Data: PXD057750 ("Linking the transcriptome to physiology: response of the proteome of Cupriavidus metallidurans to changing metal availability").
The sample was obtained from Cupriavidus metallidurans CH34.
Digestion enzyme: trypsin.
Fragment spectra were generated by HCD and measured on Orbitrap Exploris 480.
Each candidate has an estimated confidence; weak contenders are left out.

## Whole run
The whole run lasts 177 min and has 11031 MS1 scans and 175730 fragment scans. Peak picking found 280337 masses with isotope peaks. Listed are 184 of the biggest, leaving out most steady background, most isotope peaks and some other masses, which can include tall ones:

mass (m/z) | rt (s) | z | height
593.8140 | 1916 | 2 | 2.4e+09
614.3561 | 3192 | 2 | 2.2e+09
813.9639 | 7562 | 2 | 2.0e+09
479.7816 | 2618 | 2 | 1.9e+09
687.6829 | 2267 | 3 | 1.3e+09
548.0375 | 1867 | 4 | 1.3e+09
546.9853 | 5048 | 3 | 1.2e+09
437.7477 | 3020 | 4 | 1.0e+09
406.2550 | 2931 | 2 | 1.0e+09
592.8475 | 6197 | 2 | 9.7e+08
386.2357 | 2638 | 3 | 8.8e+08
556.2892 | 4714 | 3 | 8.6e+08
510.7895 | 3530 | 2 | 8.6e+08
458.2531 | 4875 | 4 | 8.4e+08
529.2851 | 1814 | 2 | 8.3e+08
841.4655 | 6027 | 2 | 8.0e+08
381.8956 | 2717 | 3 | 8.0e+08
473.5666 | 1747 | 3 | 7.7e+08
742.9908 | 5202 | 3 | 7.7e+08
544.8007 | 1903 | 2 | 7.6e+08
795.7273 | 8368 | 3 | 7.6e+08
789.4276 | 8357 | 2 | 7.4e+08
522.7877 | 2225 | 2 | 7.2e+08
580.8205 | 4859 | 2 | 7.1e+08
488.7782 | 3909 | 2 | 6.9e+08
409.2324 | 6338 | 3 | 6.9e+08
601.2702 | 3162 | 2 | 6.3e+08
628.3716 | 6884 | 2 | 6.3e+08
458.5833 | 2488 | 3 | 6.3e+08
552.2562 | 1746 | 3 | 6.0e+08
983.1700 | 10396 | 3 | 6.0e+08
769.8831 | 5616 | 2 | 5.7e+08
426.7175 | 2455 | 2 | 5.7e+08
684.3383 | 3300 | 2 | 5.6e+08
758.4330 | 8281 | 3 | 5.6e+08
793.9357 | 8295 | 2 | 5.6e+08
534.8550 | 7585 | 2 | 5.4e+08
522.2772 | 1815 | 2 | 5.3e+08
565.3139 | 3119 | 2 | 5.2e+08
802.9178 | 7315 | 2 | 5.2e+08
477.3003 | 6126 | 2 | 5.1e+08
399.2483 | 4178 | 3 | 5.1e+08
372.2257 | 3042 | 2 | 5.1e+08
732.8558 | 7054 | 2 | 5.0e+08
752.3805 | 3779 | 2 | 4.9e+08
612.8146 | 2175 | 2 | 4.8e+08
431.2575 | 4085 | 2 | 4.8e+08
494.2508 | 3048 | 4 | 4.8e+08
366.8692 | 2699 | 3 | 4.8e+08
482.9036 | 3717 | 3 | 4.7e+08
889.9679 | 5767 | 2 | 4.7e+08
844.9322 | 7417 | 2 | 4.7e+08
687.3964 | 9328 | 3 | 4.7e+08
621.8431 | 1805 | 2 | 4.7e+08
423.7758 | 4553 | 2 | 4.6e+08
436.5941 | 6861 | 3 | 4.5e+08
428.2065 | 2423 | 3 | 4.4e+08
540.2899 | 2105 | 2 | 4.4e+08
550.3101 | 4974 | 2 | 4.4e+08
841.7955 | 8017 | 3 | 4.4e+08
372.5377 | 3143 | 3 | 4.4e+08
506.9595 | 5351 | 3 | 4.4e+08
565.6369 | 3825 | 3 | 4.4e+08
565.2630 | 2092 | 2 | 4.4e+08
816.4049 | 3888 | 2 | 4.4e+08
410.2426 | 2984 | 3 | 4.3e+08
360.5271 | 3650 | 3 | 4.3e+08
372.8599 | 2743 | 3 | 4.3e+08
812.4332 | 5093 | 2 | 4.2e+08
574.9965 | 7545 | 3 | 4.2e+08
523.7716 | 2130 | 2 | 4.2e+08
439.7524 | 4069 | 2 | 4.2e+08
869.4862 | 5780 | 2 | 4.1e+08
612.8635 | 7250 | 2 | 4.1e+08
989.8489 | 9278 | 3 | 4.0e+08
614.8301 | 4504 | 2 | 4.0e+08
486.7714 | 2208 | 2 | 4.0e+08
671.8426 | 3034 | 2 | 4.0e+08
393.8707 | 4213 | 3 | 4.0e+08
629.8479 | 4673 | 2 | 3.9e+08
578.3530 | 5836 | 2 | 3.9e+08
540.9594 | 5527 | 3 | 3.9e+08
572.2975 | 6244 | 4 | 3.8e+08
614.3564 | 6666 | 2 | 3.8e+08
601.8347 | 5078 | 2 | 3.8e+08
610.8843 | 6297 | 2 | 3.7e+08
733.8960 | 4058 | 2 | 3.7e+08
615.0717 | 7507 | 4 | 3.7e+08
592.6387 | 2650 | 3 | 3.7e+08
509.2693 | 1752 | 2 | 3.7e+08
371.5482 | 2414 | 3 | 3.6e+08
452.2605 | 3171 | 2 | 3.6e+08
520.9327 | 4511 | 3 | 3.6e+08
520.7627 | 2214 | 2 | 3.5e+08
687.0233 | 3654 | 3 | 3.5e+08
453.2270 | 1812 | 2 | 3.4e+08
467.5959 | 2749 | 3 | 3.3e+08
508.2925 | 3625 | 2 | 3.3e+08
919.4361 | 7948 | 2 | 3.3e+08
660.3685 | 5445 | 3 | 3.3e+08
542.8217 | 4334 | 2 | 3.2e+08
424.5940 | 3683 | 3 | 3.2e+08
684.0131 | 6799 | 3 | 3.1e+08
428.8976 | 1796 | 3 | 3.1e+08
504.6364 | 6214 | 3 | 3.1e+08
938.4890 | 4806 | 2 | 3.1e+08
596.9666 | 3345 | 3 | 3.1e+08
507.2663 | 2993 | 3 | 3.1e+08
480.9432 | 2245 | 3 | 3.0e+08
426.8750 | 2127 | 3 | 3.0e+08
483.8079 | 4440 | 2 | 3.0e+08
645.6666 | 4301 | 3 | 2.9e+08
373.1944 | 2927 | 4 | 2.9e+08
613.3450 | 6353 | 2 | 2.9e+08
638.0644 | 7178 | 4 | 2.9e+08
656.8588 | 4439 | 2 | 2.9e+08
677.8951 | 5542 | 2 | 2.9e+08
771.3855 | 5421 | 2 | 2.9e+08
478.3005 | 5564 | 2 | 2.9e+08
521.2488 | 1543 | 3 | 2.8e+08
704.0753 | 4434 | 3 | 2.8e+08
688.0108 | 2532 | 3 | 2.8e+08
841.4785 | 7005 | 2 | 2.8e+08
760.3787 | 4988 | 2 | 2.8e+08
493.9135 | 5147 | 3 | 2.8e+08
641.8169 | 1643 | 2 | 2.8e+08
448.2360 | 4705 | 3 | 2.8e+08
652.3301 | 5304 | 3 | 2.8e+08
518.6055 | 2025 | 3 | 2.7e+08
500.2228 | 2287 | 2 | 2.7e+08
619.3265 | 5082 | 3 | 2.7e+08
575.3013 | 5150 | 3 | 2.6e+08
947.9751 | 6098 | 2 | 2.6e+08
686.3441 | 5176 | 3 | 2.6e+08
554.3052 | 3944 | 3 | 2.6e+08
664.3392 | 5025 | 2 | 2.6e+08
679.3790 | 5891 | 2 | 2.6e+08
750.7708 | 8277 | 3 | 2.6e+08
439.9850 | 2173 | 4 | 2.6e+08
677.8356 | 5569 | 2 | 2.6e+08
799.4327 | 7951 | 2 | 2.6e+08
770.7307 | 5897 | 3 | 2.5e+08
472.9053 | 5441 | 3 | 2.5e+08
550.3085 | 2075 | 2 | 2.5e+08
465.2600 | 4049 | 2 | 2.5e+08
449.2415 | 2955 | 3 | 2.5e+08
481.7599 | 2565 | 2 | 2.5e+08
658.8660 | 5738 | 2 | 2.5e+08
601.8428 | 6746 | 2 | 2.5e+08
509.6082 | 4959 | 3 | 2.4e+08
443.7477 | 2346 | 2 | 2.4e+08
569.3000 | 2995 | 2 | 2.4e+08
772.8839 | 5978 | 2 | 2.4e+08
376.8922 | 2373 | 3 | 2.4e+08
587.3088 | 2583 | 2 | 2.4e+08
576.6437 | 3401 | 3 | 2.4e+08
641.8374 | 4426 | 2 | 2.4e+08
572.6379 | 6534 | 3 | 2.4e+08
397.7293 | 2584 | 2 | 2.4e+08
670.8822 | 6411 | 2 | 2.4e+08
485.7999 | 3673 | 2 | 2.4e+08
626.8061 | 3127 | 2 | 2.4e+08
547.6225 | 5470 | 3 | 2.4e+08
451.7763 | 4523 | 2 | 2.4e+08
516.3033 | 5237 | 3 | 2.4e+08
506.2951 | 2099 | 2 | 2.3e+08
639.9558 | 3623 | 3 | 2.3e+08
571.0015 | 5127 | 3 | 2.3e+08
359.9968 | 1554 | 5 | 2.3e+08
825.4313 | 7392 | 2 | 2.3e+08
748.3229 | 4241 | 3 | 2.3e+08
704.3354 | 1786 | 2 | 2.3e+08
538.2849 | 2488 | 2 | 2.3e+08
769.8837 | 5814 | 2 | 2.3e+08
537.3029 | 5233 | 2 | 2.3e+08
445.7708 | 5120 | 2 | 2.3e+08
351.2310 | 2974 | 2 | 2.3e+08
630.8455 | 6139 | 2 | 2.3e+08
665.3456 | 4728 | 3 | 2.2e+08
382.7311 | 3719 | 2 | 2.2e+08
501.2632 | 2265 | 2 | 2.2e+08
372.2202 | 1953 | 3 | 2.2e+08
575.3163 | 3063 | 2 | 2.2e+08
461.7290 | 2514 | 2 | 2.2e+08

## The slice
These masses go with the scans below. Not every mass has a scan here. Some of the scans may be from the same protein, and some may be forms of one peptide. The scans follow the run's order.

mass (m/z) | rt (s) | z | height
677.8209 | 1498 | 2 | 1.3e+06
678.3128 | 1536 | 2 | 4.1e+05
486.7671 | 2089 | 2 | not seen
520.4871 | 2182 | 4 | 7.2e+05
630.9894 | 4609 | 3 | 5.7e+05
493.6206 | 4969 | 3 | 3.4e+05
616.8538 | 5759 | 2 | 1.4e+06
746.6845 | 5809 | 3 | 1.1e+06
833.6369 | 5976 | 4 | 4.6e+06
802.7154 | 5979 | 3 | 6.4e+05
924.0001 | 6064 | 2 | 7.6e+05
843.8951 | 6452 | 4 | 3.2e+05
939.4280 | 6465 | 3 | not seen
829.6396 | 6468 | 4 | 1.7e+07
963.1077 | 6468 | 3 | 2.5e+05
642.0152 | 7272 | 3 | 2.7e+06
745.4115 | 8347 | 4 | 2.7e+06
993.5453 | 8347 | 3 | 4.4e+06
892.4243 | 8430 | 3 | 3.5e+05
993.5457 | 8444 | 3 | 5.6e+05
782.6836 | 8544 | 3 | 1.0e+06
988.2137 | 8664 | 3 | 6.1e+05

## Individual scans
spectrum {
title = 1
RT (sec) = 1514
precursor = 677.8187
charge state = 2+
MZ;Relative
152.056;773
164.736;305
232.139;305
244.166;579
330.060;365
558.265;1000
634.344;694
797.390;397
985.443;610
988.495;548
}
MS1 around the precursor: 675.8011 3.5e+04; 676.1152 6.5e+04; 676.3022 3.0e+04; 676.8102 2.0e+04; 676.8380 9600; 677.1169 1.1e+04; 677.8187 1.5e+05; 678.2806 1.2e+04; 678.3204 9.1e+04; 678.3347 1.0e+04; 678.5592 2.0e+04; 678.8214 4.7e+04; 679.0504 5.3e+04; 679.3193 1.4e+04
Peak annotations: 232.14 (y2 +GR) | 558.27 (y5 +PND) | 985.44 (y10) | 797.39 (b10)
Top candidate: AAGAVSGAPDPNDGR
Reliability: toss-up, 40%
From: Transcriptional regulator, MarR family (Rmet_5003, Q1LDB1), if the peptide is right

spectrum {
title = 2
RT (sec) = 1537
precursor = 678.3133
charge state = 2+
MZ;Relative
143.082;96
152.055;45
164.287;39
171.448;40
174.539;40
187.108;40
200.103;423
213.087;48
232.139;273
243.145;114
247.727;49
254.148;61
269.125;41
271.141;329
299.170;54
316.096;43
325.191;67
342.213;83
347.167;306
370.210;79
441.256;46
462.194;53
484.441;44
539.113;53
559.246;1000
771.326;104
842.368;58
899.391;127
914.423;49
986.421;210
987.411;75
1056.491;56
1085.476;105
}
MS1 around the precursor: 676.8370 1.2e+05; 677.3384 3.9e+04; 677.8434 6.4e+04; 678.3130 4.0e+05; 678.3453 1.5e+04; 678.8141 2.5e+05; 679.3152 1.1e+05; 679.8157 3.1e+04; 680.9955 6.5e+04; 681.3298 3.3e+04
Peak annotations: 232.14 (y2 +GR) | 347.17 (y3 +D) | 462.19 (y4 +N(deam)) | 559.25 (y5 +P) | 771.33 (y7 +PD) | 842.37 (y8 +A) | 899.39 (y9 +G) | 986.42 (y10 +S) | 1085.48 (y11 +V) | 143.08 (b2 +AA) | 200.10 (b3 +G) | 271.14 (b4 +A) | 370.21 (b5 +V) | 243.15 (a4) | 342.21 (a5) | 187.11 (VS internal) | 213.09 (PD internal) | 299.17 (AGAV internal)
Top candidate: AAGAVSGAPDPN(deam)DGR
Reliability: near certain, 99%
From: Transcriptional regulator, MarR family (Rmet_5003, Q1LDB1)

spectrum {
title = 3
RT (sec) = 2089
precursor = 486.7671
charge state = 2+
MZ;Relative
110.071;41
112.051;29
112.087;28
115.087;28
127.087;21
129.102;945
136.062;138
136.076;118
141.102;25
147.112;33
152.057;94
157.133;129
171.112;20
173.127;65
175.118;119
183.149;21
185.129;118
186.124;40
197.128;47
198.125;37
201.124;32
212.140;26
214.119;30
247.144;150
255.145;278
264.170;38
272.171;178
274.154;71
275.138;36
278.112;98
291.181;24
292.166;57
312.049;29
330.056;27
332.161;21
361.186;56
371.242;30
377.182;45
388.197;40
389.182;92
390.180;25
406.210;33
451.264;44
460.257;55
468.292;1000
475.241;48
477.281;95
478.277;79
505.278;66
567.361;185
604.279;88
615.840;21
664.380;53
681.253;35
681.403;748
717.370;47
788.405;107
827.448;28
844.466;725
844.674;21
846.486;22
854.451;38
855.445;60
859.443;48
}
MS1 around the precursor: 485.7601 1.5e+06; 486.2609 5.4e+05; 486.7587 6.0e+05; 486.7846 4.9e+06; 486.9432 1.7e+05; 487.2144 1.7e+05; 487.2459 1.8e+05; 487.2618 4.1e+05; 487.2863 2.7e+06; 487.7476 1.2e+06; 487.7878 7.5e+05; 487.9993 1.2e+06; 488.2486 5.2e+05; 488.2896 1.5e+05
Peak annotations: 175.12 (y1 +R) | 475.24 (y3 +YH) | 604.28 (y4 +E) | 717.37 (y5 +L) | 788.41 (y6 +A) | 859.44 (y7 +A) | 185.13 (b2 +LA) | 157.13 (a2) | 110.07 (immonium H) | 112.09 (immonium R-NH3) | 136.08 (immonium Y)
Top candidate: LAALEYHR
Reliability: very likely, 90%
From: NADP-dependent fused malic enzyme oxidoreductase phosphotransacetylase (maeB, Q1LQ12)
Probable co-eluting peptide: KYNVPVPR [z=2] - 272.17 (y2) | 292.17 (b2) | 371.24 (y3) | 406.21 (b3) | 468.29 (y4) | 505.28 (b4) | 567.36 (y5) | 681.40 (y6) | 844.47 (y7)

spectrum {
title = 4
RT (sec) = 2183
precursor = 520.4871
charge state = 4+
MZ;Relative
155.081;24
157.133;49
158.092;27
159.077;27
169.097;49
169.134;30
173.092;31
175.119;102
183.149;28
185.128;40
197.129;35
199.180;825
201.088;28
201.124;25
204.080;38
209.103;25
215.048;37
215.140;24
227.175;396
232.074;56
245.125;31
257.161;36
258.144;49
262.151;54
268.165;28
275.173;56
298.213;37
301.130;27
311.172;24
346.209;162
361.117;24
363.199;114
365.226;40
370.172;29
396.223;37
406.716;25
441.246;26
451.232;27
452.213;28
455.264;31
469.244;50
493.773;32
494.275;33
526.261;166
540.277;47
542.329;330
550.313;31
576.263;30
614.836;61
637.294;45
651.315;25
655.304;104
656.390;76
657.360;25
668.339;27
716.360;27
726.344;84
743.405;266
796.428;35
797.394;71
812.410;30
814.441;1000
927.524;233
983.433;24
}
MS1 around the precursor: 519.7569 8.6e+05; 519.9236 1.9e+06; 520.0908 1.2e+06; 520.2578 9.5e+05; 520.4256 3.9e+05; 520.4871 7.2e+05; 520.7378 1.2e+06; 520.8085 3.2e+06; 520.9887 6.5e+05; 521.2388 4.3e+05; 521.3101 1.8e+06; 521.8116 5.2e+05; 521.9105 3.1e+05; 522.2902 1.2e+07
Peak annotations: 175.12 (y1 +R) | 262.15 (y2 +S) | 363.20 (y3 +T) | 526.26 (y4 +Y) | 655.30 (y5 +E) | 726.34 (y6 +A) | 797.39 (y7 +A) | 232.07 (b2 +AC(cam)) | 361.12 (b3 +E) | 983.43 (b8) | 576.26 (b10++ +PA) | 158.09 (y1-NH3) | 245.13 (y2-NH3) | 637.29 (y5-H2O) | 204.08 (a2)
Top candidate: AC(cam)EEIHKDPAMAAEYTSR
Reliability: near certain, 99%
From: NADP-dependent fused malic enzyme oxidoreductase phosphotransacetylase (maeB, Q1LQ12)

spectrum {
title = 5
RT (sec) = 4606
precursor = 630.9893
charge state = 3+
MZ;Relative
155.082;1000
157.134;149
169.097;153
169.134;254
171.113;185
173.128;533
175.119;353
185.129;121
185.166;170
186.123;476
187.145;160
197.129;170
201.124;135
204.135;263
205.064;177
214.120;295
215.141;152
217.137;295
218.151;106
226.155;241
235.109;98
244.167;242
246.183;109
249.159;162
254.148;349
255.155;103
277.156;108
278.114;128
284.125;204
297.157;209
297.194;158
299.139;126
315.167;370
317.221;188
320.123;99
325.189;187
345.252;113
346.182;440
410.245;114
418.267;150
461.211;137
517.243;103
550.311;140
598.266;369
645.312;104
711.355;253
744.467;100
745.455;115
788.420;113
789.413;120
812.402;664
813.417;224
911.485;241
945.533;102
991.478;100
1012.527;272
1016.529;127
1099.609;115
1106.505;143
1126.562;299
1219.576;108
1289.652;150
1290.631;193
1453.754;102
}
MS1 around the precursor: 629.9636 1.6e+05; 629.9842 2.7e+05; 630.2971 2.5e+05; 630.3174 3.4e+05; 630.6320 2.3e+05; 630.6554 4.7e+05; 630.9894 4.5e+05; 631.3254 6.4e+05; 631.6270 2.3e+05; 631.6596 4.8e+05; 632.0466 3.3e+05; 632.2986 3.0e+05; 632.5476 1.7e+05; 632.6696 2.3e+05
Peak annotations: 175.12 (y1 +R) | 346.18 (y3 +GN) | 461.21 (y4 +D) | 598.27 (y5 +H) | 711.36 (y6 +L) | 812.40 (y7 +T) | 911.49 (y8 +V) | 1012.53 (y9 +T) | 1126.56 (y10 +N) | 645.31 (y11++ +Y) | 155.08 (b2 +GP) | 254.15 (b3 +V) | 325.19 (b4 +A) | 226.16 (a3) | 297.19 (a4) | 297.16 (NTV-H2O internal) | 315.17 (NTV internal)
Top candidate: GPVALYYNTVTLHDGNR at M+1
Reliability: near certain, 99%
From: Endoglucanase involved in cellulose biosynthesis (bcsG, Q1LL40)

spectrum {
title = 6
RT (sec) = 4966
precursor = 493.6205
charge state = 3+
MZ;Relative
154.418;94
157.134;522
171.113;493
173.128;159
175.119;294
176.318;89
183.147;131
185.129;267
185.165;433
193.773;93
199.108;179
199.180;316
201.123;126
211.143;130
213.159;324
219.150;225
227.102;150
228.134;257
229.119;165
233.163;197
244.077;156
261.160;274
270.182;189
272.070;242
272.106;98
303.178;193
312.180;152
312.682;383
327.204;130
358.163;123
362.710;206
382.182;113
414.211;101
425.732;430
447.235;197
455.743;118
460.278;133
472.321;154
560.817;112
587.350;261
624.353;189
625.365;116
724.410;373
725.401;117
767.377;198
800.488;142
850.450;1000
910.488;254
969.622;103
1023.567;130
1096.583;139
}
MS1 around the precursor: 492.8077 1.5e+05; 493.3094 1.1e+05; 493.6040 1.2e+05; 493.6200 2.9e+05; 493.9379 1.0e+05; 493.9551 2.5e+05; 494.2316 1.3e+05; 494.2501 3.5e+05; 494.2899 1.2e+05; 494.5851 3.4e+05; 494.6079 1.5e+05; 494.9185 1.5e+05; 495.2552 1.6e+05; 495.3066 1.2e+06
Peak annotations: 175.12 (y1 +R) | 624.35 (y6) | 312.68 (y6++) | 850.45 (y8 +PE) | 425.73 (y8++) | 1096.58 (y10 +FV) | 171.11 (b2 +AV) | 270.18 (b3 +V) | 560.82 (b11++)
Top candidate: AVVIFVPEHGAALR
Reliability: near certain, 99%
From: Endoglucanase involved in cellulose biosynthesis (bcsG, Q1LL40)

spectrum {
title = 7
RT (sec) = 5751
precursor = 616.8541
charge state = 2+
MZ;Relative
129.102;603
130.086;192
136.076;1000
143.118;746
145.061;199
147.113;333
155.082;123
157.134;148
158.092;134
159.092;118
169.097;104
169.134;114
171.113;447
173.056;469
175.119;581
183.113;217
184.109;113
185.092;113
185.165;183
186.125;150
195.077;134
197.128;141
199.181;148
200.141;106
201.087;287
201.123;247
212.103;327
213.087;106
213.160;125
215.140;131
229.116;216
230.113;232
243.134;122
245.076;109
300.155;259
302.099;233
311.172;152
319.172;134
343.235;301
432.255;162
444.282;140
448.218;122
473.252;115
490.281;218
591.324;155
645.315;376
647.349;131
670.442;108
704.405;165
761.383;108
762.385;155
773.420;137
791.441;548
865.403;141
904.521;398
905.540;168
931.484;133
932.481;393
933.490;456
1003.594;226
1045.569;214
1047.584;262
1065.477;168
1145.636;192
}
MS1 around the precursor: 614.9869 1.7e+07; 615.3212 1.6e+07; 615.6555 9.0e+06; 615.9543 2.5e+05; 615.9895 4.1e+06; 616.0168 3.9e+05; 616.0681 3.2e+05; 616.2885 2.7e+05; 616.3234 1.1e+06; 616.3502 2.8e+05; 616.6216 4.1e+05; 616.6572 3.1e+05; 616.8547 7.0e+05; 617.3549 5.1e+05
Peak annotations: 175.12 (y1 +R) | 490.28 (y4 +PAF) | 591.32 (y5 +T) | 704.41 (y6 +L) | 791.44 (y7 +S) | 904.52 (y8 +L) | 1003.59 (y9 +V) | 230.11 (b2 +QT) | 158.09 (y1-NH3) | 473.25 (y4-NH3) | 212.10 (b2-H2O) | 213.09 (b2-NH3) | 311.17 (b3-H2O)
Top candidate: QTVLSLTPAFR
Reliability: near certain, 99%
From: Transcriptional regulator, MarR family (Rmet_5003, Q1LDB1)
Probable co-eluting peptide: RQSMAAYGAEIILTPVK [z=3] - 147.11 (y1) | 343.24 (y3) | 444.28 (y4) | 645.32 (b6) | 865.40 (b8) | 1065.48 (b10)

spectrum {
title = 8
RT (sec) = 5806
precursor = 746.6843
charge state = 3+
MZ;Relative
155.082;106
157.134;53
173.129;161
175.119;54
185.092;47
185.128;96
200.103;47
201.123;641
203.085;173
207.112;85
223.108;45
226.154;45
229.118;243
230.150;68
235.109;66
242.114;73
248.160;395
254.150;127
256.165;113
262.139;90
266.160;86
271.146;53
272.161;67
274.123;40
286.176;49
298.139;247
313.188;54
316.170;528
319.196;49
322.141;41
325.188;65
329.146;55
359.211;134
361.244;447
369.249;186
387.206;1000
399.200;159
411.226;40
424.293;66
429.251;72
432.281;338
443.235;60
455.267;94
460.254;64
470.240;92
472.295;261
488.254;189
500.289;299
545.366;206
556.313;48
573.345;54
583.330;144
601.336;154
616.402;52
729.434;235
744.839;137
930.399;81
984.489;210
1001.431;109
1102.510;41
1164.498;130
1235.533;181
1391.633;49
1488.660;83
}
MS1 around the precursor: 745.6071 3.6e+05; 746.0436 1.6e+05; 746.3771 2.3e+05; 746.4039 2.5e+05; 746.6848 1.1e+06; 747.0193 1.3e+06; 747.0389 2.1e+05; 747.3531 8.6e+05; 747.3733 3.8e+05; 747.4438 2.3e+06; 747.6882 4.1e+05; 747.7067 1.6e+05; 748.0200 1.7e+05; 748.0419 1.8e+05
Peak annotations: 262.14 (y2 +KD) | 399.20 (y3 +H) | 200.10 (y3++) | 930.40 (y7) | 1001.43 (y8 +A) | 1164.50 (y9 +Y) | 1235.53 (y10 +A) | 1391.63 (y12 +GV) | 1488.66 (y13 +P) | 744.84 (y13++) | 229.12 (b2 +DL) | 298.14 (b3-H2O) | 411.23 (b4-H2O) | 201.12 (a2) | 242.11 (SPG internal) | 254.15 (PGV internal) | 272.16 (SLA internal) | 322.14 (AYS internal) | 325.19 (PGVA internal)
Top candidate: DLSLAYSPGVAYAC(cam)EEIHKD
Reliability: very likely, 90%
From: NADP-dependent fused malic enzyme oxidoreductase phosphotransacetylase (maeB, Q1LQ12)

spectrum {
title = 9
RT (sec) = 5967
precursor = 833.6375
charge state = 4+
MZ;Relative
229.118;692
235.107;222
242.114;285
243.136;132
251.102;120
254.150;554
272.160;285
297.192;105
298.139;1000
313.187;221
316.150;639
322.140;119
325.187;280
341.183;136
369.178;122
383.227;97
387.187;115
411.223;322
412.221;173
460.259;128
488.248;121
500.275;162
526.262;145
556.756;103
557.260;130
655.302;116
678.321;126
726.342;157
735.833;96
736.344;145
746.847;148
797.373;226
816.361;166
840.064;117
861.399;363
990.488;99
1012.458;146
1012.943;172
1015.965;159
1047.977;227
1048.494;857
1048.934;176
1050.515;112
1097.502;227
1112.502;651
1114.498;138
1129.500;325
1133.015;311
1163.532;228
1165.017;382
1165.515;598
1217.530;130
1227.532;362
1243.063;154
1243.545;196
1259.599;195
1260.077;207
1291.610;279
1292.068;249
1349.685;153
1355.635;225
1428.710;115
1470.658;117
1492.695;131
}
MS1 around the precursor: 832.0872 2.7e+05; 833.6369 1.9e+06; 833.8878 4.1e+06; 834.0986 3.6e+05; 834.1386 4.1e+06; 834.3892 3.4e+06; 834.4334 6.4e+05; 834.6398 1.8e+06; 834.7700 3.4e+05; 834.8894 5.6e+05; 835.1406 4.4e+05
Compared with scan 8, the neutral mass is about 1093.49 Da heavier. Shared peaks include that scan's b2. Moved by the same mass, divided by the ion's charge: scan 8's y2 to 1355.64 (y12 here), y3 to 1492.70 (y13 here), y3++ to 746.85 (y13++ here), y13++ to 1291.61 (y23++ here).
Peak annotations: 526.26 (y4) | 655.30 (y5 +E) | 726.34 (y6 +A) | 797.37 (y7 +A) | 1112.50 (y10 +PAM(ox)) | 556.76 (y10++) | 1227.53 (y11 +D) | 1355.64 (y12 +K) | 678.32 (y12++) | 1492.70 (y13 +H) | 746.85 (y13++) | 1012.46 (y17++) | 1047.98 (y18++ +A) | 1129.50 (y19++ +Y) | 1165.02 (y20++ +A) | 1243.06 (y22++ +GV) | 1291.61 (y23++ +P) | 861.40 (y23+++) | 229.12 (b2 +DL) | 316.15 (b3 +S) | 500.28 (b5 +LA) | 1163.53 (y11-CH4SO) | 1015.97 (y18-CH4SO++) | 1097.50 (y19-CH4SO++) | 1133.02 (y20-CH4SO++) | 298.14 (b3-H2O) | 411.22 (b4-H2O) | 235.11 (AY internal) | 242.11 (SPG internal) | 243.14 (EI internal) | 251.10 (YS internal) | 254.15 (PGV internal) | 272.16 (SLA internal) | 322.14 (AYS internal) | 325.19 (PGVA internal) | 341.18 (KDP internal) | 412.22 (KDPA internal) | 488.25 (PGVAY internal) | 557.26 (y10++ isotope) | 1165.52 (y20++ isotope)
Top candidate: DLSLAYSPGVAYAC(cam)EEIHKDPAM(ox)AAEYTSR
Reliability: near certain, 99%
From: NADP-dependent fused malic enzyme oxidoreductase phosphotransacetylase (maeB, Q1LQ12)

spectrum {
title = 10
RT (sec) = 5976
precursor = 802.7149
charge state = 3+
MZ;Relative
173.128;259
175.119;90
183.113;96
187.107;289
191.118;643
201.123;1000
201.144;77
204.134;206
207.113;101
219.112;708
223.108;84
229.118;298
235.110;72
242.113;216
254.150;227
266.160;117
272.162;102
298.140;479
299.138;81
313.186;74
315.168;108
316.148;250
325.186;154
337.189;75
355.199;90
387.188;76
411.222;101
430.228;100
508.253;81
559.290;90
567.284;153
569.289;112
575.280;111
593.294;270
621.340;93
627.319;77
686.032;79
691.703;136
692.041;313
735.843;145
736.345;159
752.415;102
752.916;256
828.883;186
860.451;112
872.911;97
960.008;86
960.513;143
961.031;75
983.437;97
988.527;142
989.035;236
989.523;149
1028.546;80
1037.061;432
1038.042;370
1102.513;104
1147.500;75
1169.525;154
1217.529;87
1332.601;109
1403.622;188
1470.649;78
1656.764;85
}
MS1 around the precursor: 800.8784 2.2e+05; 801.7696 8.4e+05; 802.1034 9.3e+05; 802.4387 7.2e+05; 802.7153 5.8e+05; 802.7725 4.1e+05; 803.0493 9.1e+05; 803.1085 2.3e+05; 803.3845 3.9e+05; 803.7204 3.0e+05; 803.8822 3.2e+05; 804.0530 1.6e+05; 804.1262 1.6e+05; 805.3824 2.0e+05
Against scan 8, the neutral mass is about 168.09 Da heavier. The peaks in common include scan 8's b2. Moved by the same mass: that scan's y2 to 430.23 (y4 here), y3 to 567.28 (y5 here), y8 to 1169.53 (y10 here), y9 to 1332.60 (y11 here), y10 to 1403.62 (y12 here).
Peak annotations: 187.11 (y2 +PA) | 430.23 (y4 +KD) | 567.28 (y5 +H) | 1169.53 (y10) | 1332.60 (y11 +Y) | 1403.62 (y12 +A) | 1656.76 (y15 +PGV) | 828.88 (y15++) | 229.12 (b2 +DL) | 316.15 (b3 +S) | 298.14 (b3-H2O) | 411.22 (b4-H2O) | 201.12 (a2) | 242.11 (SPG internal) | 254.15 (PGV internal) | 272.16 (SLA internal) | 325.19 (PGVA internal) | 559.29 (PGVAYA internal)
Top candidate: DLSLAYSPGVAYAC(cam)EEIHKDPA
Reliability: very likely, 90%
From: NADP-dependent fused malic enzyme oxidoreductase phosphotransacetylase (maeB, Q1LQ12)

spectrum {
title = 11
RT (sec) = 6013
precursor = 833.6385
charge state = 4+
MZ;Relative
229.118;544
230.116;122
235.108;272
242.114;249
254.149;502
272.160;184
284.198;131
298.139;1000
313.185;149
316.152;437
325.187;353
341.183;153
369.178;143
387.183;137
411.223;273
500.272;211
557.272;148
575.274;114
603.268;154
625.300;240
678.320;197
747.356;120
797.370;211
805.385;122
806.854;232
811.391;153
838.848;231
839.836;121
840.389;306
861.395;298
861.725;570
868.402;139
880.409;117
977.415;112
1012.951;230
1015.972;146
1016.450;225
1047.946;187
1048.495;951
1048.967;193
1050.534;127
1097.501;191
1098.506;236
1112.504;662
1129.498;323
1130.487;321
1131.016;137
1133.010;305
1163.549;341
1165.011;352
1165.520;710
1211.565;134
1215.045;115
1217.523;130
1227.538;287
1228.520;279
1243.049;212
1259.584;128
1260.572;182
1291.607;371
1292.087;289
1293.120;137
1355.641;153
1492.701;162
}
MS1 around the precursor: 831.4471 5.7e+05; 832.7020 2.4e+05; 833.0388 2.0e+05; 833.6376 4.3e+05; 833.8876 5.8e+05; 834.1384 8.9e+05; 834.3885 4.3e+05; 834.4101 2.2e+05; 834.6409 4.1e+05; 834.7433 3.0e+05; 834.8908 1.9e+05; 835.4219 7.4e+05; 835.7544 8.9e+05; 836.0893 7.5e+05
The same precursor as scan 9. The peaks in common include scan 9's y12, y12++, y13, y19++, y20++, y22++, y23++ and y23+++.
Peak annotations: 797.37 (y7) | 1112.50 (y10 +PAM(ox)) | 1227.54 (y11 +D) | 1355.64 (y12 +K) | 678.32 (y12++) | 1492.70 (y13 +H) | 1047.95 (y18++) | 1129.50 (y19++ +Y) | 1165.01 (y20++ +A) | 1243.05 (y22++ +GV) | 1291.61 (y23++ +P) | 861.40 (y23+++) | 229.12 (b2 +DL) | 316.15 (b3 +S) | 500.27 (b5 +LA) | 1015.97 (y18-CH4SO++) | 1097.50 (y19-CH4SO++) | 298.14 (b3-H2O) | 411.22 (b4-H2O) | 1259.58 (b23-NH3++) | 242.11 (SPG internal) | 254.15 (PGV internal) | 272.16 (SLA internal) | 325.19 (PGVA internal) | 341.18 (KDP internal) | 861.73 (y23+++ isotope) | 1165.52 (y20++ isotope)
Top candidate: DLSLAYSPGVAYAC(cam)EEIHKDPAM(ox)AAEYTSR
Reliability: very likely, 90%
From: NADP-dependent fused malic enzyme oxidoreductase phosphotransacetylase (maeB, Q1LQ12)

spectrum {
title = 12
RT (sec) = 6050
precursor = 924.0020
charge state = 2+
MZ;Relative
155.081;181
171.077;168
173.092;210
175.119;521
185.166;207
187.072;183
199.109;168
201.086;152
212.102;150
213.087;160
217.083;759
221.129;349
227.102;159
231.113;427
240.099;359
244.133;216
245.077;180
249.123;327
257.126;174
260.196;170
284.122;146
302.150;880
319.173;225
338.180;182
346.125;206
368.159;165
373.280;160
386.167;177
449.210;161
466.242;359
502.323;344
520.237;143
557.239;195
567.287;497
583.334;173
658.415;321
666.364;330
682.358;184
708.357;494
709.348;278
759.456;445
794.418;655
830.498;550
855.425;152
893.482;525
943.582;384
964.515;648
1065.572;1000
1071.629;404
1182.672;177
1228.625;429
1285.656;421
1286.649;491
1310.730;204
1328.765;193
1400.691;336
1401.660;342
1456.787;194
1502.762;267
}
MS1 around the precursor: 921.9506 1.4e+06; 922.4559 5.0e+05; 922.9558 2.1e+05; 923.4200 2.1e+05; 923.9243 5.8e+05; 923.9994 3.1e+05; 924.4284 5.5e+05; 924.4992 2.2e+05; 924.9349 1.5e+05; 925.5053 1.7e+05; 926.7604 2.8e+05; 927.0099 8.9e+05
Peak annotations: 260.20 (y2 +LK) | 373.28 (y3 +L) | 502.32 (y4 +E) | 658.42 (y6 +GV) | 759.46 (y7 +T) | 830.50 (y8 +A) | 943.58 (y9 +L) | 1071.63 (y10 +Q) | 1456.79 (y13 +EQQ) | 249.12 (b2 +FT) | 520.24 (b5 +AAE) | 1182.67 (y11-NH3) | 1310.73 (y12-NH3) | 231.11 (b2-H2O) | 302.15 (b3-H2O) | 221.13 (a2) | 368.16 (EQQ-H2O internal) | 386.17 (EQQ internal)
Top candidate: FTAAEQQQLATGVELLK
Reliability: near certain, 99%
From: Transcriptional regulator, MarR family (Rmet_5003, Q1LDB1)
Probable co-eluting peptide: TDETDGYTAVQVTFGSR [z=2] - 175.12 (y1) | 217.08 (b2) | 319.17 (y3) | 346.13 (b3) | 466.24 (y4) | 567.29 (y5) | 794.42 (y7) | 893.48 (y8) | 964.52 (y9) | 1065.57 (y10) | 1228.63 (y11) | 1285.66 (y12)

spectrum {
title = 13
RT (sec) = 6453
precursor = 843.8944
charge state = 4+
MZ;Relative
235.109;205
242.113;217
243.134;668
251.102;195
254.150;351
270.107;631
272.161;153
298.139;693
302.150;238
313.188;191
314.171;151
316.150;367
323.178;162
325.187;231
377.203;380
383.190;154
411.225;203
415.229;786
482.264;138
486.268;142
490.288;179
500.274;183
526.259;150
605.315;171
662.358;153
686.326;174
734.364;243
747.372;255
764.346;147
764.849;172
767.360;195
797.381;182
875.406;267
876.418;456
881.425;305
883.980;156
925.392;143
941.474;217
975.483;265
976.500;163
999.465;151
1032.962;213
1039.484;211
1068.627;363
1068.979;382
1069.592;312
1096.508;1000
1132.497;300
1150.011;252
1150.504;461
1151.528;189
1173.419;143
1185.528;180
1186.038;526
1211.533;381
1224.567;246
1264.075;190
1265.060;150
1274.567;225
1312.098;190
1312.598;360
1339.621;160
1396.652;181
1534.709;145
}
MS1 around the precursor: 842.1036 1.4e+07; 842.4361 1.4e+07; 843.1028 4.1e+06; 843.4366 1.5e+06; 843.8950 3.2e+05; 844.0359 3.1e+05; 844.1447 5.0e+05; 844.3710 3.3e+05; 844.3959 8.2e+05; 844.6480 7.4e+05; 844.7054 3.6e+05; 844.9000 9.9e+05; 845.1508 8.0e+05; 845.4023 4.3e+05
Peak annotations: 526.26 (y4) | 797.38 (y7 +AAE) | 999.47 (y9 +AM) | 1096.51 (y10 +P) | 1211.53 (y11 +D) | 1396.65 (y12 +K(cam)) | 767.36 (y13++ +H) | 1032.96 (y17++) | 1150.01 (y19++ +YA) | 1185.53 (y20++ +A) | 1312.10 (y23++ +PGV) | 316.15 (b3 +DLS) | 500.27 (b5 +LA) | 298.14 (b3-H2O) | 411.23 (b4-H2O) | 482.26 (b5-H2O) | 242.11 (SPG internal) | 254.15 (PGV internal) | 272.16 (SLA internal) | 325.19 (PGVA internal) | 1150.50 (y19++ isotope) | 1312.60 (y23++ isotope)
Top candidate: DLSLAYSPGVAYAC(cam)EEIHK(cam)DPAMAAEYTSR
Reliability: long shot, 35%
Competing matches: DLSLAYSPGVAYAC(cam)EEIH(cam)KDPAMAAEYTSR - long shot, 5%
Localization is not certain.
From: NADP-dependent fused malic enzyme oxidoreductase phosphotransacetylase (maeB, Q1LQ12), if the peptide is right

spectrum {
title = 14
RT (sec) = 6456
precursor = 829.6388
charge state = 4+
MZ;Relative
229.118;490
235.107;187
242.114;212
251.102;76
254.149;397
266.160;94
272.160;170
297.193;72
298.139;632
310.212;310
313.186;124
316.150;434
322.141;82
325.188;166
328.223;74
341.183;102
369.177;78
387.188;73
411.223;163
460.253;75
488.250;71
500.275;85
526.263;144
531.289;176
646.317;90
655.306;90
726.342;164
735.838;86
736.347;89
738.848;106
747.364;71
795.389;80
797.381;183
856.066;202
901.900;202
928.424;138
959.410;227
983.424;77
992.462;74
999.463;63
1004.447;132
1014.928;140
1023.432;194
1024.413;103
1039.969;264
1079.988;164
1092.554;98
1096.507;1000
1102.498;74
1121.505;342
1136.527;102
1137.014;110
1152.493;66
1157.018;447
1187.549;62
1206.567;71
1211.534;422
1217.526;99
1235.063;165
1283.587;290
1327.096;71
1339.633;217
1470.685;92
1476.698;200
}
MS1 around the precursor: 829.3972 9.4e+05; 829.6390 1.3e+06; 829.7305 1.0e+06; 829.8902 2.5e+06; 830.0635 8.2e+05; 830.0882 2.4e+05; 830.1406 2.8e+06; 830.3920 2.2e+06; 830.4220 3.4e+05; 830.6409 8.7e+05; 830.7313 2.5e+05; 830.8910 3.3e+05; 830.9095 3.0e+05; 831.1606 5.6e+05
Relative to scan 9, this peptide measures about 15.99 Da lighter. Shared peaks include that scan's b2, b3, b5, y4, y5, y6 and y7. Moved by the same mass, divided by the ion's charge: that scan's y10 to 1096.51, y11 to 1211.53, y12 to 1339.63, y13 to 1476.70, y13++ to 738.85.
Peak annotations: 526.26 (y4) | 655.31 (y5 +E) | 726.34 (y6 +A) | 797.38 (y7 +A) | 928.42 (y8 +M) | 999.46 (y9 +A) | 1096.51 (y10 +P) | 1211.53 (y11 +D) | 1339.63 (y12 +K) | 1476.70 (y13 +H) | 738.85 (y13++) | 795.39 (y14++ +I) | 1004.45 (y17++ +C(cam)EE) | 1039.97 (y18++ +A) | 1121.51 (y19++ +Y) | 1157.02 (y20++ +A) | 1206.57 (y21++ +V) | 1235.06 (y22++ +G) | 1283.59 (y23++ +P) | 856.07 (y23+++) | 1327.10 (y24++ +S) | 229.12 (b2 +DL) | 316.15 (b3 +S) | 500.28 (b5 +LA) | 298.14 (b3-H2O) | 411.22 (b4-H2O) | 235.11 (AY internal) | 242.11 (SPG internal) | 251.10 (YS internal) | 254.15 (PGV internal) | 266.16 (HK internal) | 272.16 (SLA internal) | 322.14 (AYS internal) | 325.19 (PGVA internal) | 341.18 (KDP internal) | 488.25 (PGVAY internal)
Top candidate: DLSLAYSPGVAYAC(cam)EEIHKDPAMAAEYTSR
Reliability: near certain, 99%
From: NADP-dependent fused malic enzyme oxidoreductase phosphotransacetylase (maeB, Q1LQ12)

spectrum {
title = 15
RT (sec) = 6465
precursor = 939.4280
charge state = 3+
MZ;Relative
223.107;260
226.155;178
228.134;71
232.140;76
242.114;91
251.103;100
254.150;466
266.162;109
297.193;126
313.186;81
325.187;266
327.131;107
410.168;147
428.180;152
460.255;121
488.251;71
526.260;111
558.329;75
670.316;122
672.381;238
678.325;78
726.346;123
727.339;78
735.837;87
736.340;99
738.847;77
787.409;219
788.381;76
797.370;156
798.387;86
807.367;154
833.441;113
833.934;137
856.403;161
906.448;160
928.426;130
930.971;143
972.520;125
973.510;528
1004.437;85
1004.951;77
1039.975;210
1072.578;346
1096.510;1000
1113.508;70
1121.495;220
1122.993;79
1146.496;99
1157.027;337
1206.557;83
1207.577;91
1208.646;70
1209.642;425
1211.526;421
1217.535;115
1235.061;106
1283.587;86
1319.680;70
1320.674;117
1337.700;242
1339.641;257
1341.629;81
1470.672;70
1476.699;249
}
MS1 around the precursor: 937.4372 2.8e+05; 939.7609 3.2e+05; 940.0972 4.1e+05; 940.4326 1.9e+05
Compared with scan 14, this peptide measures about 499.26 Da lighter. Recurring here: scan 14's y13++, y17++, y18++, y19++, y20++, y21++, y22++ and y23++.
Peak annotations: 526.26 (y4) | 726.35 (y6 +AE) | 797.37 (y7 +A) | 928.43 (y8 +M) | 1096.51 (y10 +PA) | 1211.53 (y11 +D) | 1339.64 (y12 +K) | 670.32 (y12++) | 1476.70 (y13 +H) | 738.85 (y13++) | 1004.44 (y17++) | 1039.98 (y18++ +A) | 1121.50 (y19++ +Y) | 1157.03 (y20++ +A) | 1206.56 (y21++ +V) | 1235.06 (y22++ +G) | 1283.59 (y23++ +P) | 251.10 (b2 +YS) | 223.11 (a2) | 228.13 (GVA internal) | 242.11 (SPG internal) | 254.15 (PGV internal) | 325.19 (PGVA internal) | 488.25 (PGVAY internal)
Top candidate: YSPGVAYAC(cam)EEIHKDPAMAAEYTSR
Reliability: near certain, 99%
From: NADP-dependent fused malic enzyme oxidoreductase phosphotransacetylase (maeB, Q1LQ12)

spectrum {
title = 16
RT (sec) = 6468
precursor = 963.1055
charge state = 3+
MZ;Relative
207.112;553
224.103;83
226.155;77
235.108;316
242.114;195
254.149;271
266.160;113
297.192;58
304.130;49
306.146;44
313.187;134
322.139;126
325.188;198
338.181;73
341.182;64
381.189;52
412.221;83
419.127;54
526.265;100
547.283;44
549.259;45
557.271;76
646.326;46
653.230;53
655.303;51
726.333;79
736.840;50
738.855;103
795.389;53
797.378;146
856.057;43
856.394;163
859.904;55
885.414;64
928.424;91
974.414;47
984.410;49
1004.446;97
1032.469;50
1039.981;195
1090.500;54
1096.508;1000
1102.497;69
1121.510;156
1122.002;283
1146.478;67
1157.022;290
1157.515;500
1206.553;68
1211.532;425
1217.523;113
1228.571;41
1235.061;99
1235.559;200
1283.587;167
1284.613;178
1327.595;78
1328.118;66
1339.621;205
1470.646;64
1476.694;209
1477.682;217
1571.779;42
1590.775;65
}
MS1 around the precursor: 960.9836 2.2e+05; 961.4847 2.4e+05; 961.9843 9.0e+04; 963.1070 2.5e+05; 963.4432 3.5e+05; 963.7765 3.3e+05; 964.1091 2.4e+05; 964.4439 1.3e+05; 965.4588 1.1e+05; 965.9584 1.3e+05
Relative to scan 15, this peptide measures about 71.03 Da heavier. Recurring here: scan 15's y13++, y17++, y18++, y19++, y20++, y21++, y22++ and y23++. Shifted by that mass: scan 15's b2 to 322.14 (b3 here).
Peak annotations: 526.27 (y4) | 655.30 (y5 +E) | 726.33 (y6 +A) | 797.38 (y7 +A) | 928.42 (y8 +M) | 1096.51 (y10 +PA) | 1211.53 (y11 +D) | 1339.62 (y12 +K) | 1476.69 (y13 +H) | 738.86 (y13++) | 795.39 (y14++ +I) | 859.90 (y15++ +E) | 1004.45 (y17++ +C(cam)E) | 1039.98 (y18++ +A) | 1121.51 (y19++ +Y) | 1157.02 (y20++ +A) | 1206.55 (y21++ +V) | 1235.06 (y22++ +G) | 1283.59 (y23++ +P) | 856.06 (y23+++) | 235.11 (b2 +AY) | 322.14 (b3 +S) | 646.33 (b7) | 1571.78 (y14-H2O) | 304.13 (b3-H2O) | 557.27 (b6-H2O) | 207.11 (a2) | 224.10 (SPG-H2O internal) | 242.11 (SPG internal) | 254.15 (PGV internal) | 266.16 (HK internal) | 306.15 (AYA internal) | 325.19 (PGVA internal) | 341.18 (KDP internal) | 381.19 (HKD internal) | 412.22 (KDPA internal) | 1122.00 (y19++ isotope) | 1157.52 (y20++ isotope) | 1235.56 (y22++ isotope)
Top candidate: AYSPGVAYAC(cam)EEIHKDPAMAAEYTSR
Reliability: near certain, 99%
From: NADP-dependent fused malic enzyme oxidoreductase phosphotransacetylase (maeB, Q1LQ12)

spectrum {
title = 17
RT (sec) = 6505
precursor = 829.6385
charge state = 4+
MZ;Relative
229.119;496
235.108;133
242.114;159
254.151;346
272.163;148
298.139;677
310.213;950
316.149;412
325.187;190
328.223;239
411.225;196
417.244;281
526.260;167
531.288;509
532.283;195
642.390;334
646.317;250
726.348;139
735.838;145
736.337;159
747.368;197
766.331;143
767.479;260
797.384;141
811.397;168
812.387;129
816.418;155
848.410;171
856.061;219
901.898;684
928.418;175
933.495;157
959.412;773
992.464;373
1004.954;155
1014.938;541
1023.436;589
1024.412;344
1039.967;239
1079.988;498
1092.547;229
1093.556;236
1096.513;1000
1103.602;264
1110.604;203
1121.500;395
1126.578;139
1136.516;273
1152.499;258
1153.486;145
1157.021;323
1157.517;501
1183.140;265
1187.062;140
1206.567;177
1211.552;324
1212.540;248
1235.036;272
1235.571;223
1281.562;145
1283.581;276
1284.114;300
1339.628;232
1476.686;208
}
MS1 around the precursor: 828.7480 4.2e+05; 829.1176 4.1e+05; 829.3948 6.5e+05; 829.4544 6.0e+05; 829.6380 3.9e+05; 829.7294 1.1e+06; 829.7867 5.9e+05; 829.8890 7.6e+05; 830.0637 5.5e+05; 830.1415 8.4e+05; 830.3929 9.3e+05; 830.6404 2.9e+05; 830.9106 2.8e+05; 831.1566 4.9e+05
Same precursor as scan 14. The peaks in common include scan 14's y12, y13, y18++, y19++, y20++, y21++, y23++ and y23+++.
Peak annotations: 526.26 (y4) | 726.35 (y6 +AE) | 797.38 (y7 +A) | 928.42 (y8 +M) | 1096.51 (y10 +PA) | 1211.55 (y11 +D) | 1339.63 (y12 +K) | 1476.69 (y13 +H) | 1039.97 (y18++) | 1121.50 (y19++ +Y) | 1157.02 (y20++ +A) | 1206.57 (y21++ +V) | 1283.58 (y23++ +PG) | 856.06 (y23+++) | 229.12 (b2 +DL) | 316.15 (b3 +S) | 298.14 (b3-H2O) | 411.23 (b4-H2O) | 242.11 (SPG internal) | 254.15 (PGV internal) | 325.19 (PGVA internal) | 1157.52 (y20++ isotope)
Top candidate: DLSLAYSPGVAYAC(cam)EEIHKDPAMAAEYTSR
Reliability: near certain, 99%
From: NADP-dependent fused malic enzyme oxidoreductase phosphotransacetylase (maeB, Q1LQ12)

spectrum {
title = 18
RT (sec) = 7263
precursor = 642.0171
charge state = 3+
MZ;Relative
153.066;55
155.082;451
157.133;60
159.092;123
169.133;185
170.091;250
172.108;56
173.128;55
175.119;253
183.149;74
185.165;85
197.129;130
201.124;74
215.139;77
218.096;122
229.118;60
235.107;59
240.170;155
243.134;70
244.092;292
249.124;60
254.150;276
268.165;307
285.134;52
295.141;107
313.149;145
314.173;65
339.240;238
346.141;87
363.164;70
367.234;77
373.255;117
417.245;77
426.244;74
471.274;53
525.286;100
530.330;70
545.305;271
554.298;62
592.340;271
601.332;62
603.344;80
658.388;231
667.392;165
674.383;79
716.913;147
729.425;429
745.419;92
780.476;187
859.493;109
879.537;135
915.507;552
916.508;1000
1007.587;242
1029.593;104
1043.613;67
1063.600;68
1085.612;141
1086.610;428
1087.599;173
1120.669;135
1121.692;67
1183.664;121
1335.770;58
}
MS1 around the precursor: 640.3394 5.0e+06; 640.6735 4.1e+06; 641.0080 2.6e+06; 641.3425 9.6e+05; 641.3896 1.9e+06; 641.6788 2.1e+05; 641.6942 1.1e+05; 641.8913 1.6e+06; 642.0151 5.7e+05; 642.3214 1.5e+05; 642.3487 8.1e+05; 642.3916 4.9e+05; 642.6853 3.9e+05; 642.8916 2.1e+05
Peak annotations: 175.12 (y1 +R) | 417.25 (y3 +LE) | 530.33 (y4 +L) | 667.39 (y5 +H) | 780.48 (y6 +L) | 879.54 (y7 +V) | 1007.59 (y8 +Q) | 1120.67 (y9 +I) | 1335.77 (y11 +SQ) | 716.91 (y12++ +P) | 244.09 (b3 +AGD)
Top candidate: AGDFTPSQIQVLHLLER
Reliability: near certain, 99%
From: Transcriptional regulator, MarR family (Rmet_5003, Q1LDB1)
Probable co-eluting peptide: VPGIWAIGDVVR [z=2] - 197.13 (b2) | 254.15 (b3) | 367.23 (b4) | 373.26 (y3) | 545.31 (y5) | 658.39 (y6) | 729.43 (y7) | 915.51 (y8) | 1085.61 (y10)

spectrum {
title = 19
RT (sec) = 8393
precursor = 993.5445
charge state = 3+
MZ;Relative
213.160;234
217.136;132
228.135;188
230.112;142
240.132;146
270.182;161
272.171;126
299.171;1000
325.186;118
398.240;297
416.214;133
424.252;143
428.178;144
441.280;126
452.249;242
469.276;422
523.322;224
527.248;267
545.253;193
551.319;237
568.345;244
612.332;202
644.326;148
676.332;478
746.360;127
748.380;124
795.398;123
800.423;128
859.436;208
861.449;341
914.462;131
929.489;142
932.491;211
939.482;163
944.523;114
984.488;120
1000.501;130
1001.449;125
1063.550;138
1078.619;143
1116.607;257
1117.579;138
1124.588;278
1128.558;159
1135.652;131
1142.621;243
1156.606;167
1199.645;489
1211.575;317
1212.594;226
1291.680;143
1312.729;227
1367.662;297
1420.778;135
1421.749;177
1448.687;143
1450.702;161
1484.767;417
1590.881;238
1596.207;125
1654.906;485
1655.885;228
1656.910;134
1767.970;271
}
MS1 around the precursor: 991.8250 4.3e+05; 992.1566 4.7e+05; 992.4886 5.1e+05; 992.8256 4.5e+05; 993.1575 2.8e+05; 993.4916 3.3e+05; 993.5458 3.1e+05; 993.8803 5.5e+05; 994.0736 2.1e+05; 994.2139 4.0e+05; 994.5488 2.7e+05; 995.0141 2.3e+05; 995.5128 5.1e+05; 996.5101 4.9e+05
Peak annotations: 676.33 (y6) | 861.45 (y8 +GK) | 932.49 (y9 +A) | 1142.62 (y11 +PL) | 1199.65 (y12 +G) | 1312.73 (y13 +I) | 1484.77 (y15 +GD) | 1767.97 (y18 +LGL) | 1156.61 (y24++) | 299.17 (b3 +ANL) | 398.24 (b4 +V) | 469.28 (b5 +A) | 568.35 (b6 +V) | 416.21 (y4-CH4SO) | 612.33 (y6-CH4SO) | 1078.62 (y11-CH4SO) | 1135.65 (y12-CH4SO) | 1420.78 (y15-CH4SO) | 1590.88 (y17-CH4SO) | 452.25 (b5-NH3) | 551.32 (b6-NH3) | 441.28 (a5) | 213.16 (LV internal) | 228.14 (NL internal) | 230.11 (GTA internal) | 270.18 (VAV internal)
Top candidate: ANLVAVVTN(deam)GTAVLGLGDIGPLAGKPVM(ox)EGK
Reliability: very likely, 90%
From: NADP-dependent fused malic enzyme oxidoreductase phosphotransacetylase (maeB, Q1LQ12)

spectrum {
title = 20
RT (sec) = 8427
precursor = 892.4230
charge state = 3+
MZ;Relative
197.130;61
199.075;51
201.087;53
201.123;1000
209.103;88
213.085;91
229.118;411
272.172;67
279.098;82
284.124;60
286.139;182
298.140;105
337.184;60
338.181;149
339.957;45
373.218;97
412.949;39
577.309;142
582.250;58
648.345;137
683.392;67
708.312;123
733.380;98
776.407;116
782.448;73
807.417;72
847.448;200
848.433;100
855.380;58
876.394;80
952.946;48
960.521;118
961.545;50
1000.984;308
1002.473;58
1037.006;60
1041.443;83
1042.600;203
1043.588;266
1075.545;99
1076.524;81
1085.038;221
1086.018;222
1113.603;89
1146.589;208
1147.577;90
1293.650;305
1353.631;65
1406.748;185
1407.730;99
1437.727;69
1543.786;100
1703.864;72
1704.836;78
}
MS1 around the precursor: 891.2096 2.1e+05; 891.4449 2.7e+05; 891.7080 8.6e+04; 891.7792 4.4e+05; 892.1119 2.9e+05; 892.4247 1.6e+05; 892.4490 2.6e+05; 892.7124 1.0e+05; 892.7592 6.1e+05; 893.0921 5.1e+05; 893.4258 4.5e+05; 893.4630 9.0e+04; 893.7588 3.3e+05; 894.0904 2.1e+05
Peak annotations: 272.17 (y2 +PR) | 373.22 (y3 +T) | 577.31 (y5 +GF) | 648.35 (y6 +A) | 776.41 (y7 +Q) | 847.45 (y8 +A) | 960.52 (y9 +L) | 1075.55 (y10 +D) | 1146.59 (y11 +A) | 1293.65 (y12 +F) | 1406.75 (y13 +L) | 1543.79 (y14 +H) | 1703.86 (y15 +C(cam)) | 1000.98 (y18++ +PAE) | 1085.04 (y20++ +PA) | 229.12 (b2 +DL) | 1076.52 (y20-NH3++) | 201.12 (a2) | 201.09 (AE internal) | 213.09 (DP internal) | 279.10 (YD internal) | 284.12 (DPA internal) | 298.14 (PAE internal) | 337.18 (PAPA internal) | 708.31 (PAEC(cam)HL internal)
Top candidate: DLYDPAPAEC(cam)HLFADLAQAGFTPR
Reliability: near certain, 99%
From: Endoglucanase involved in cellulose biosynthesis (bcsG, Q1LL40)

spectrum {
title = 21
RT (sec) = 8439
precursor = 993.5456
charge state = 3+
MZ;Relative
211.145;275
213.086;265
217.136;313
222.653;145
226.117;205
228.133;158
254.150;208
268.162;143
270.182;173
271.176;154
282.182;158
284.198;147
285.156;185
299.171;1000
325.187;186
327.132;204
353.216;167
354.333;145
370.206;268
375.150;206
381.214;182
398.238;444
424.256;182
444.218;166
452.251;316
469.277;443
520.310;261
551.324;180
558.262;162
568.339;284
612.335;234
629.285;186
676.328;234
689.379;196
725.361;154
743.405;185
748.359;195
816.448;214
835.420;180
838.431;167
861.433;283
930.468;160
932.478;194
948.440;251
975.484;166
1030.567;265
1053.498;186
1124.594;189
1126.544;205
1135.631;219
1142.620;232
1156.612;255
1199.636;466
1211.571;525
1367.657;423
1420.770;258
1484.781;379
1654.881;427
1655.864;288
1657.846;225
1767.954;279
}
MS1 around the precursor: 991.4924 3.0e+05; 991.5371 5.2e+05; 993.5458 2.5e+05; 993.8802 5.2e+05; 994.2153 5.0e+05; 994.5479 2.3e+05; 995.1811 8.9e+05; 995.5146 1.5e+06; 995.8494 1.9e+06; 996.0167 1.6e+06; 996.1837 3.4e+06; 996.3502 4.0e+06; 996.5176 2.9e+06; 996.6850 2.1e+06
The same precursor as scan 19. The peaks in common include that scan's y6, y8, y9, y11, y12, y15, y18 and y24++.
Peak annotations: 676.33 (y6) | 861.43 (y8 +GK) | 932.48 (y9 +A) | 1142.62 (y11 +PL) | 1199.64 (y12 +G) | 1484.78 (y15 +GDI) | 1654.88 (y17 +GL) | 1767.95 (y18 +L) | 1156.61 (y24++) | 299.17 (b3 +ANL) | 398.24 (b4 +V) | 469.28 (b5 +A) | 568.34 (b6 +V) | 612.34 (y6-CH4SO) | 1124.59 (y11-H2O) | 1420.77 (y15-CH4SO) | 381.21 (b4-NH3) | 452.25 (b5-NH3) | 551.32 (b6-NH3) | 271.18 (a3) | 228.13 (GLG internal) | 268.16 (IGP internal) | 270.18 (VAV internal) | 282.18 (PLA internal) | 284.20 (LVA internal) | 375.15 (TN(deam)GT internal)
Top candidate: ANLVAVVTN(deam)GTAVLGLGDIGPLAGKPVM(ox)EGK
Reliability: very likely, 90%
From: NADP-dependent fused malic enzyme oxidoreductase phosphotransacetylase (maeB, Q1LQ12)

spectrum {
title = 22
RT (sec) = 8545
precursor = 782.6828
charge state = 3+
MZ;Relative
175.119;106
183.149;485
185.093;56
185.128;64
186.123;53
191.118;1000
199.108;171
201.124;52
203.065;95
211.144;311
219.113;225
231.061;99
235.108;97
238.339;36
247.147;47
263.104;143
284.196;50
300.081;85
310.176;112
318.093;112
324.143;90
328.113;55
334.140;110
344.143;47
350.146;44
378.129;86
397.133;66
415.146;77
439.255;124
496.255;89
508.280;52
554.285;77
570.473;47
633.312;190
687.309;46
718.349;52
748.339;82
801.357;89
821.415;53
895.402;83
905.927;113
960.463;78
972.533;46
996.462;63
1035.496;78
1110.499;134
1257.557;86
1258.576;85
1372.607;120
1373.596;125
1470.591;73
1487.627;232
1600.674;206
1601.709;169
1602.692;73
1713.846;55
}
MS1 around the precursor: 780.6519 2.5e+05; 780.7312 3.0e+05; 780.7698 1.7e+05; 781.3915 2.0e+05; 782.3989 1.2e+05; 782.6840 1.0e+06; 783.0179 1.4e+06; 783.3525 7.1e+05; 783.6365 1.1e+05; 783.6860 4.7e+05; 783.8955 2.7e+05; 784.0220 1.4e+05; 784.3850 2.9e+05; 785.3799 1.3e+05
Peak annotations: 310.18 (y2 +YK) | 496.26 (y3 +W) | 633.31 (y4 +H) | 748.34 (y5 +D) | 895.40 (y6 +F) | 996.46 (y7 +T) | 1110.50 (y8 +N) | 1257.56 (y9 +F) | 1372.61 (y10 +D) | 1487.63 (y11 +D) | 905.93 (y14++ +PIL) | 219.11 (b2 +AF) | 334.14 (b3 +D) | 1470.59 (y11-NH3) | 191.12 (a2) | 183.15 (PI-CO internal) | 185.09 (SP internal) | 203.07 (DS internal) | 211.14 (PI internal) | 231.06 (DD internal) | 235.11 (FD-CO internal) | 263.10 (FD internal) | 300.08 (DDS-H2O internal) | 318.09 (DDS internal) | 324.14 (HW internal) | 344.14 (LDD internal) | 378.13 (FDD internal) | 415.15 (DDSP internal) | 439.26 (PILD internal) | 554.29 (PILDD internal)
Top candidate: AFDDSPILDDFNTFDHWYK
Reliability: near certain, 99%
From: Endoglucanase involved in cellulose biosynthesis (bcsG, Q1LL40)

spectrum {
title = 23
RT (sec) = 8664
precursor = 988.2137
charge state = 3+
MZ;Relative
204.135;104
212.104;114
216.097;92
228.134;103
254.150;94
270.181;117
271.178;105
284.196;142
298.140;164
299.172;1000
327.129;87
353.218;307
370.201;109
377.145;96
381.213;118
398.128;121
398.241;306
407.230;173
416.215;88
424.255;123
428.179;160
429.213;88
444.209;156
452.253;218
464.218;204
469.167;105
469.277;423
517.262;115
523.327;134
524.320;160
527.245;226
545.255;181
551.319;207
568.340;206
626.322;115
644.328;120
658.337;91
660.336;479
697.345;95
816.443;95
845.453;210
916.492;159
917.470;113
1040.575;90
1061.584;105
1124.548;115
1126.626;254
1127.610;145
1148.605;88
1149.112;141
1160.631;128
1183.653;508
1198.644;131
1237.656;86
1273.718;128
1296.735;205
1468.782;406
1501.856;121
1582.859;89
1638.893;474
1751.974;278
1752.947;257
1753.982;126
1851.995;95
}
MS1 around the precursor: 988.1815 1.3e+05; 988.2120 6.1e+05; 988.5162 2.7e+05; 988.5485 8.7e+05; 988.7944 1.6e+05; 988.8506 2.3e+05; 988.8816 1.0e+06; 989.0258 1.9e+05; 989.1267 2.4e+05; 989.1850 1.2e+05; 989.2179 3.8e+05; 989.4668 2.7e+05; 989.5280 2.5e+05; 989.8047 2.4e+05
Relative to scan 19, the neutral mass is about 15.99 Da lighter. Recurring here: that scan's b3, b4, b5 and b6. Shifted by that mass: scan 19's y6 to 660.34, y8 to 845.45, y9 to 916.49, y11 to 1126.63, y12 to 1183.65.
Peak annotations: 204.14 (y2 +GK) | 464.22 (y4 +ME) | 660.34 (y6 +PV) | 845.45 (y8 +GK) | 916.49 (y9 +A) | 1126.63 (y11 +PL) | 1183.65 (y12 +G) | 1296.74 (y13 +I) | 1468.78 (y15 +GD) | 1638.89 (y17 +GL) | 1751.97 (y18 +L) | 1040.58 (y22++) | 1148.61 (y24++ +TN(deam)) | 299.17 (b3 +ANL) | 398.24 (b4 +V) | 469.28 (b5 +A) | 568.34 (b6 +V) | 381.21 (b4-NH3) | 452.25 (b5-NH3) | 551.32 (b6-NH3) | 271.18 (a3) | 228.13 (NL internal) | 270.18 (VAV internal) | 284.20 (LVA internal) | 1149.11 (y24++ isotope)
Top candidate: ANLVAVVTN(deam)GTAVLGLGDIGPLAGKPVMEGK
Reliability: very likely, 90%
From: NADP-dependent fused malic enzyme oxidoreductase phosphotransacetylase (maeB, Q1LQ12)

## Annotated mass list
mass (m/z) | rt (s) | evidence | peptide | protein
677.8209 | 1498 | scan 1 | AAGAVSGAPDPNDGR (only a guess) | Transcriptional regulator, MarR family (Q1LDB1), if the peptide is right
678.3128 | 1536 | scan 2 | AAGAVSGAPDPN(deam)DGR | Transcriptional regulator, MarR family (Q1LDB1)
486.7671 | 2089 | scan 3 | LAALEYHR | maeB
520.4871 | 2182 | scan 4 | AC(cam)EEIHKDPAMAAEYTSR | maeB
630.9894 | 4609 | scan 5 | GPVALYYNTVTLHDGNR at M+1 | bcsG
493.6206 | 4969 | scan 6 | AVVIFVPEHGAALR | bcsG
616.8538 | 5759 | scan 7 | QTVLSLTPAFR | Transcriptional regulator, MarR family (Q1LDB1)
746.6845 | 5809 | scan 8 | DLSLAYSPGVAYAC(cam)EEIHKD | maeB
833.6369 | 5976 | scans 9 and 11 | DLSLAYSPGVAYAC(cam)EEIHKDPAM(ox)AAEYTSR | maeB
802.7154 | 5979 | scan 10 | DLSLAYSPGVAYAC(cam)EEIHKDPA | maeB
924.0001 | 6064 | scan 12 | FTAAEQQQLATGVELLK | Transcriptional regulator, MarR family (Q1LDB1)
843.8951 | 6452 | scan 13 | DLSLAYSPGVAYAC(cam)EEIHK(cam)DPAMAAEYTSR (only a guess) | maeB, if the peptide is right
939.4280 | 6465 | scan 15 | YSPGVAYAC(cam)EEIHKDPAMAAEYTSR | maeB
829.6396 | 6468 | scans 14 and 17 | DLSLAYSPGVAYAC(cam)EEIHKDPAMAAEYTSR | maeB
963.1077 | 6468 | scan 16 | AYSPGVAYAC(cam)EEIHKDPAMAAEYTSR | maeB
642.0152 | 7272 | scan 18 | AGDFTPSQIQVLHLLER | Transcriptional regulator, MarR family (Q1LDB1)
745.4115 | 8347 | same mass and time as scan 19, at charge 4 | ANLVAVVTN(deam)GTAVLGLGDIGPLAGKPVM(ox)EGK | maeB
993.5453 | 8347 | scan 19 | ANLVAVVTN(deam)GTAVLGLGDIGPLAGKPVM(ox)EGK | maeB
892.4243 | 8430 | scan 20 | DLYDPAPAEC(cam)HLFADLAQAGFTPR | bcsG
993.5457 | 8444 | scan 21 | ANLVAVVTN(deam)GTAVLGLGDIGPLAGKPVM(ox)EGK | maeB
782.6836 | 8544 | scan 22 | AFDDSPILDDFNTFDHWYK | bcsG
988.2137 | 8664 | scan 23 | ANLVAVVTN(deam)GTAVLGLGDIGPLAGKPVMEGK | maeB

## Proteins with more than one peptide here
- Scans 2, 7, 12 and 18: 4 peptides of Transcriptional regulator, MarR family (Rmet_5003, Q1LDB1). These scans cover residues 37-53, 82-107 and 129-145 of its 150 residues. Scan 1 may belong here too.
- Scans 3, 4, 8, 9, 10, 11, 14, 15, 16, 17, 19, 21 and 23: 8 peptides of NADP-dependent fused malic enzyme oxidoreductase phosphotransacetylase (maeB, Q1LQ12). These scans cover residues 23-30 and 50-110 of its 773 residues. Scan 13 may belong here too.
- Scans 5, 6, 20 and 22: 4 peptides of Endoglucanase involved in cellulose biosynthesis (bcsG, Q1LL40). These scans cover residues 256-279, 318-336, 344-360 and 397-410 of its 520 residues.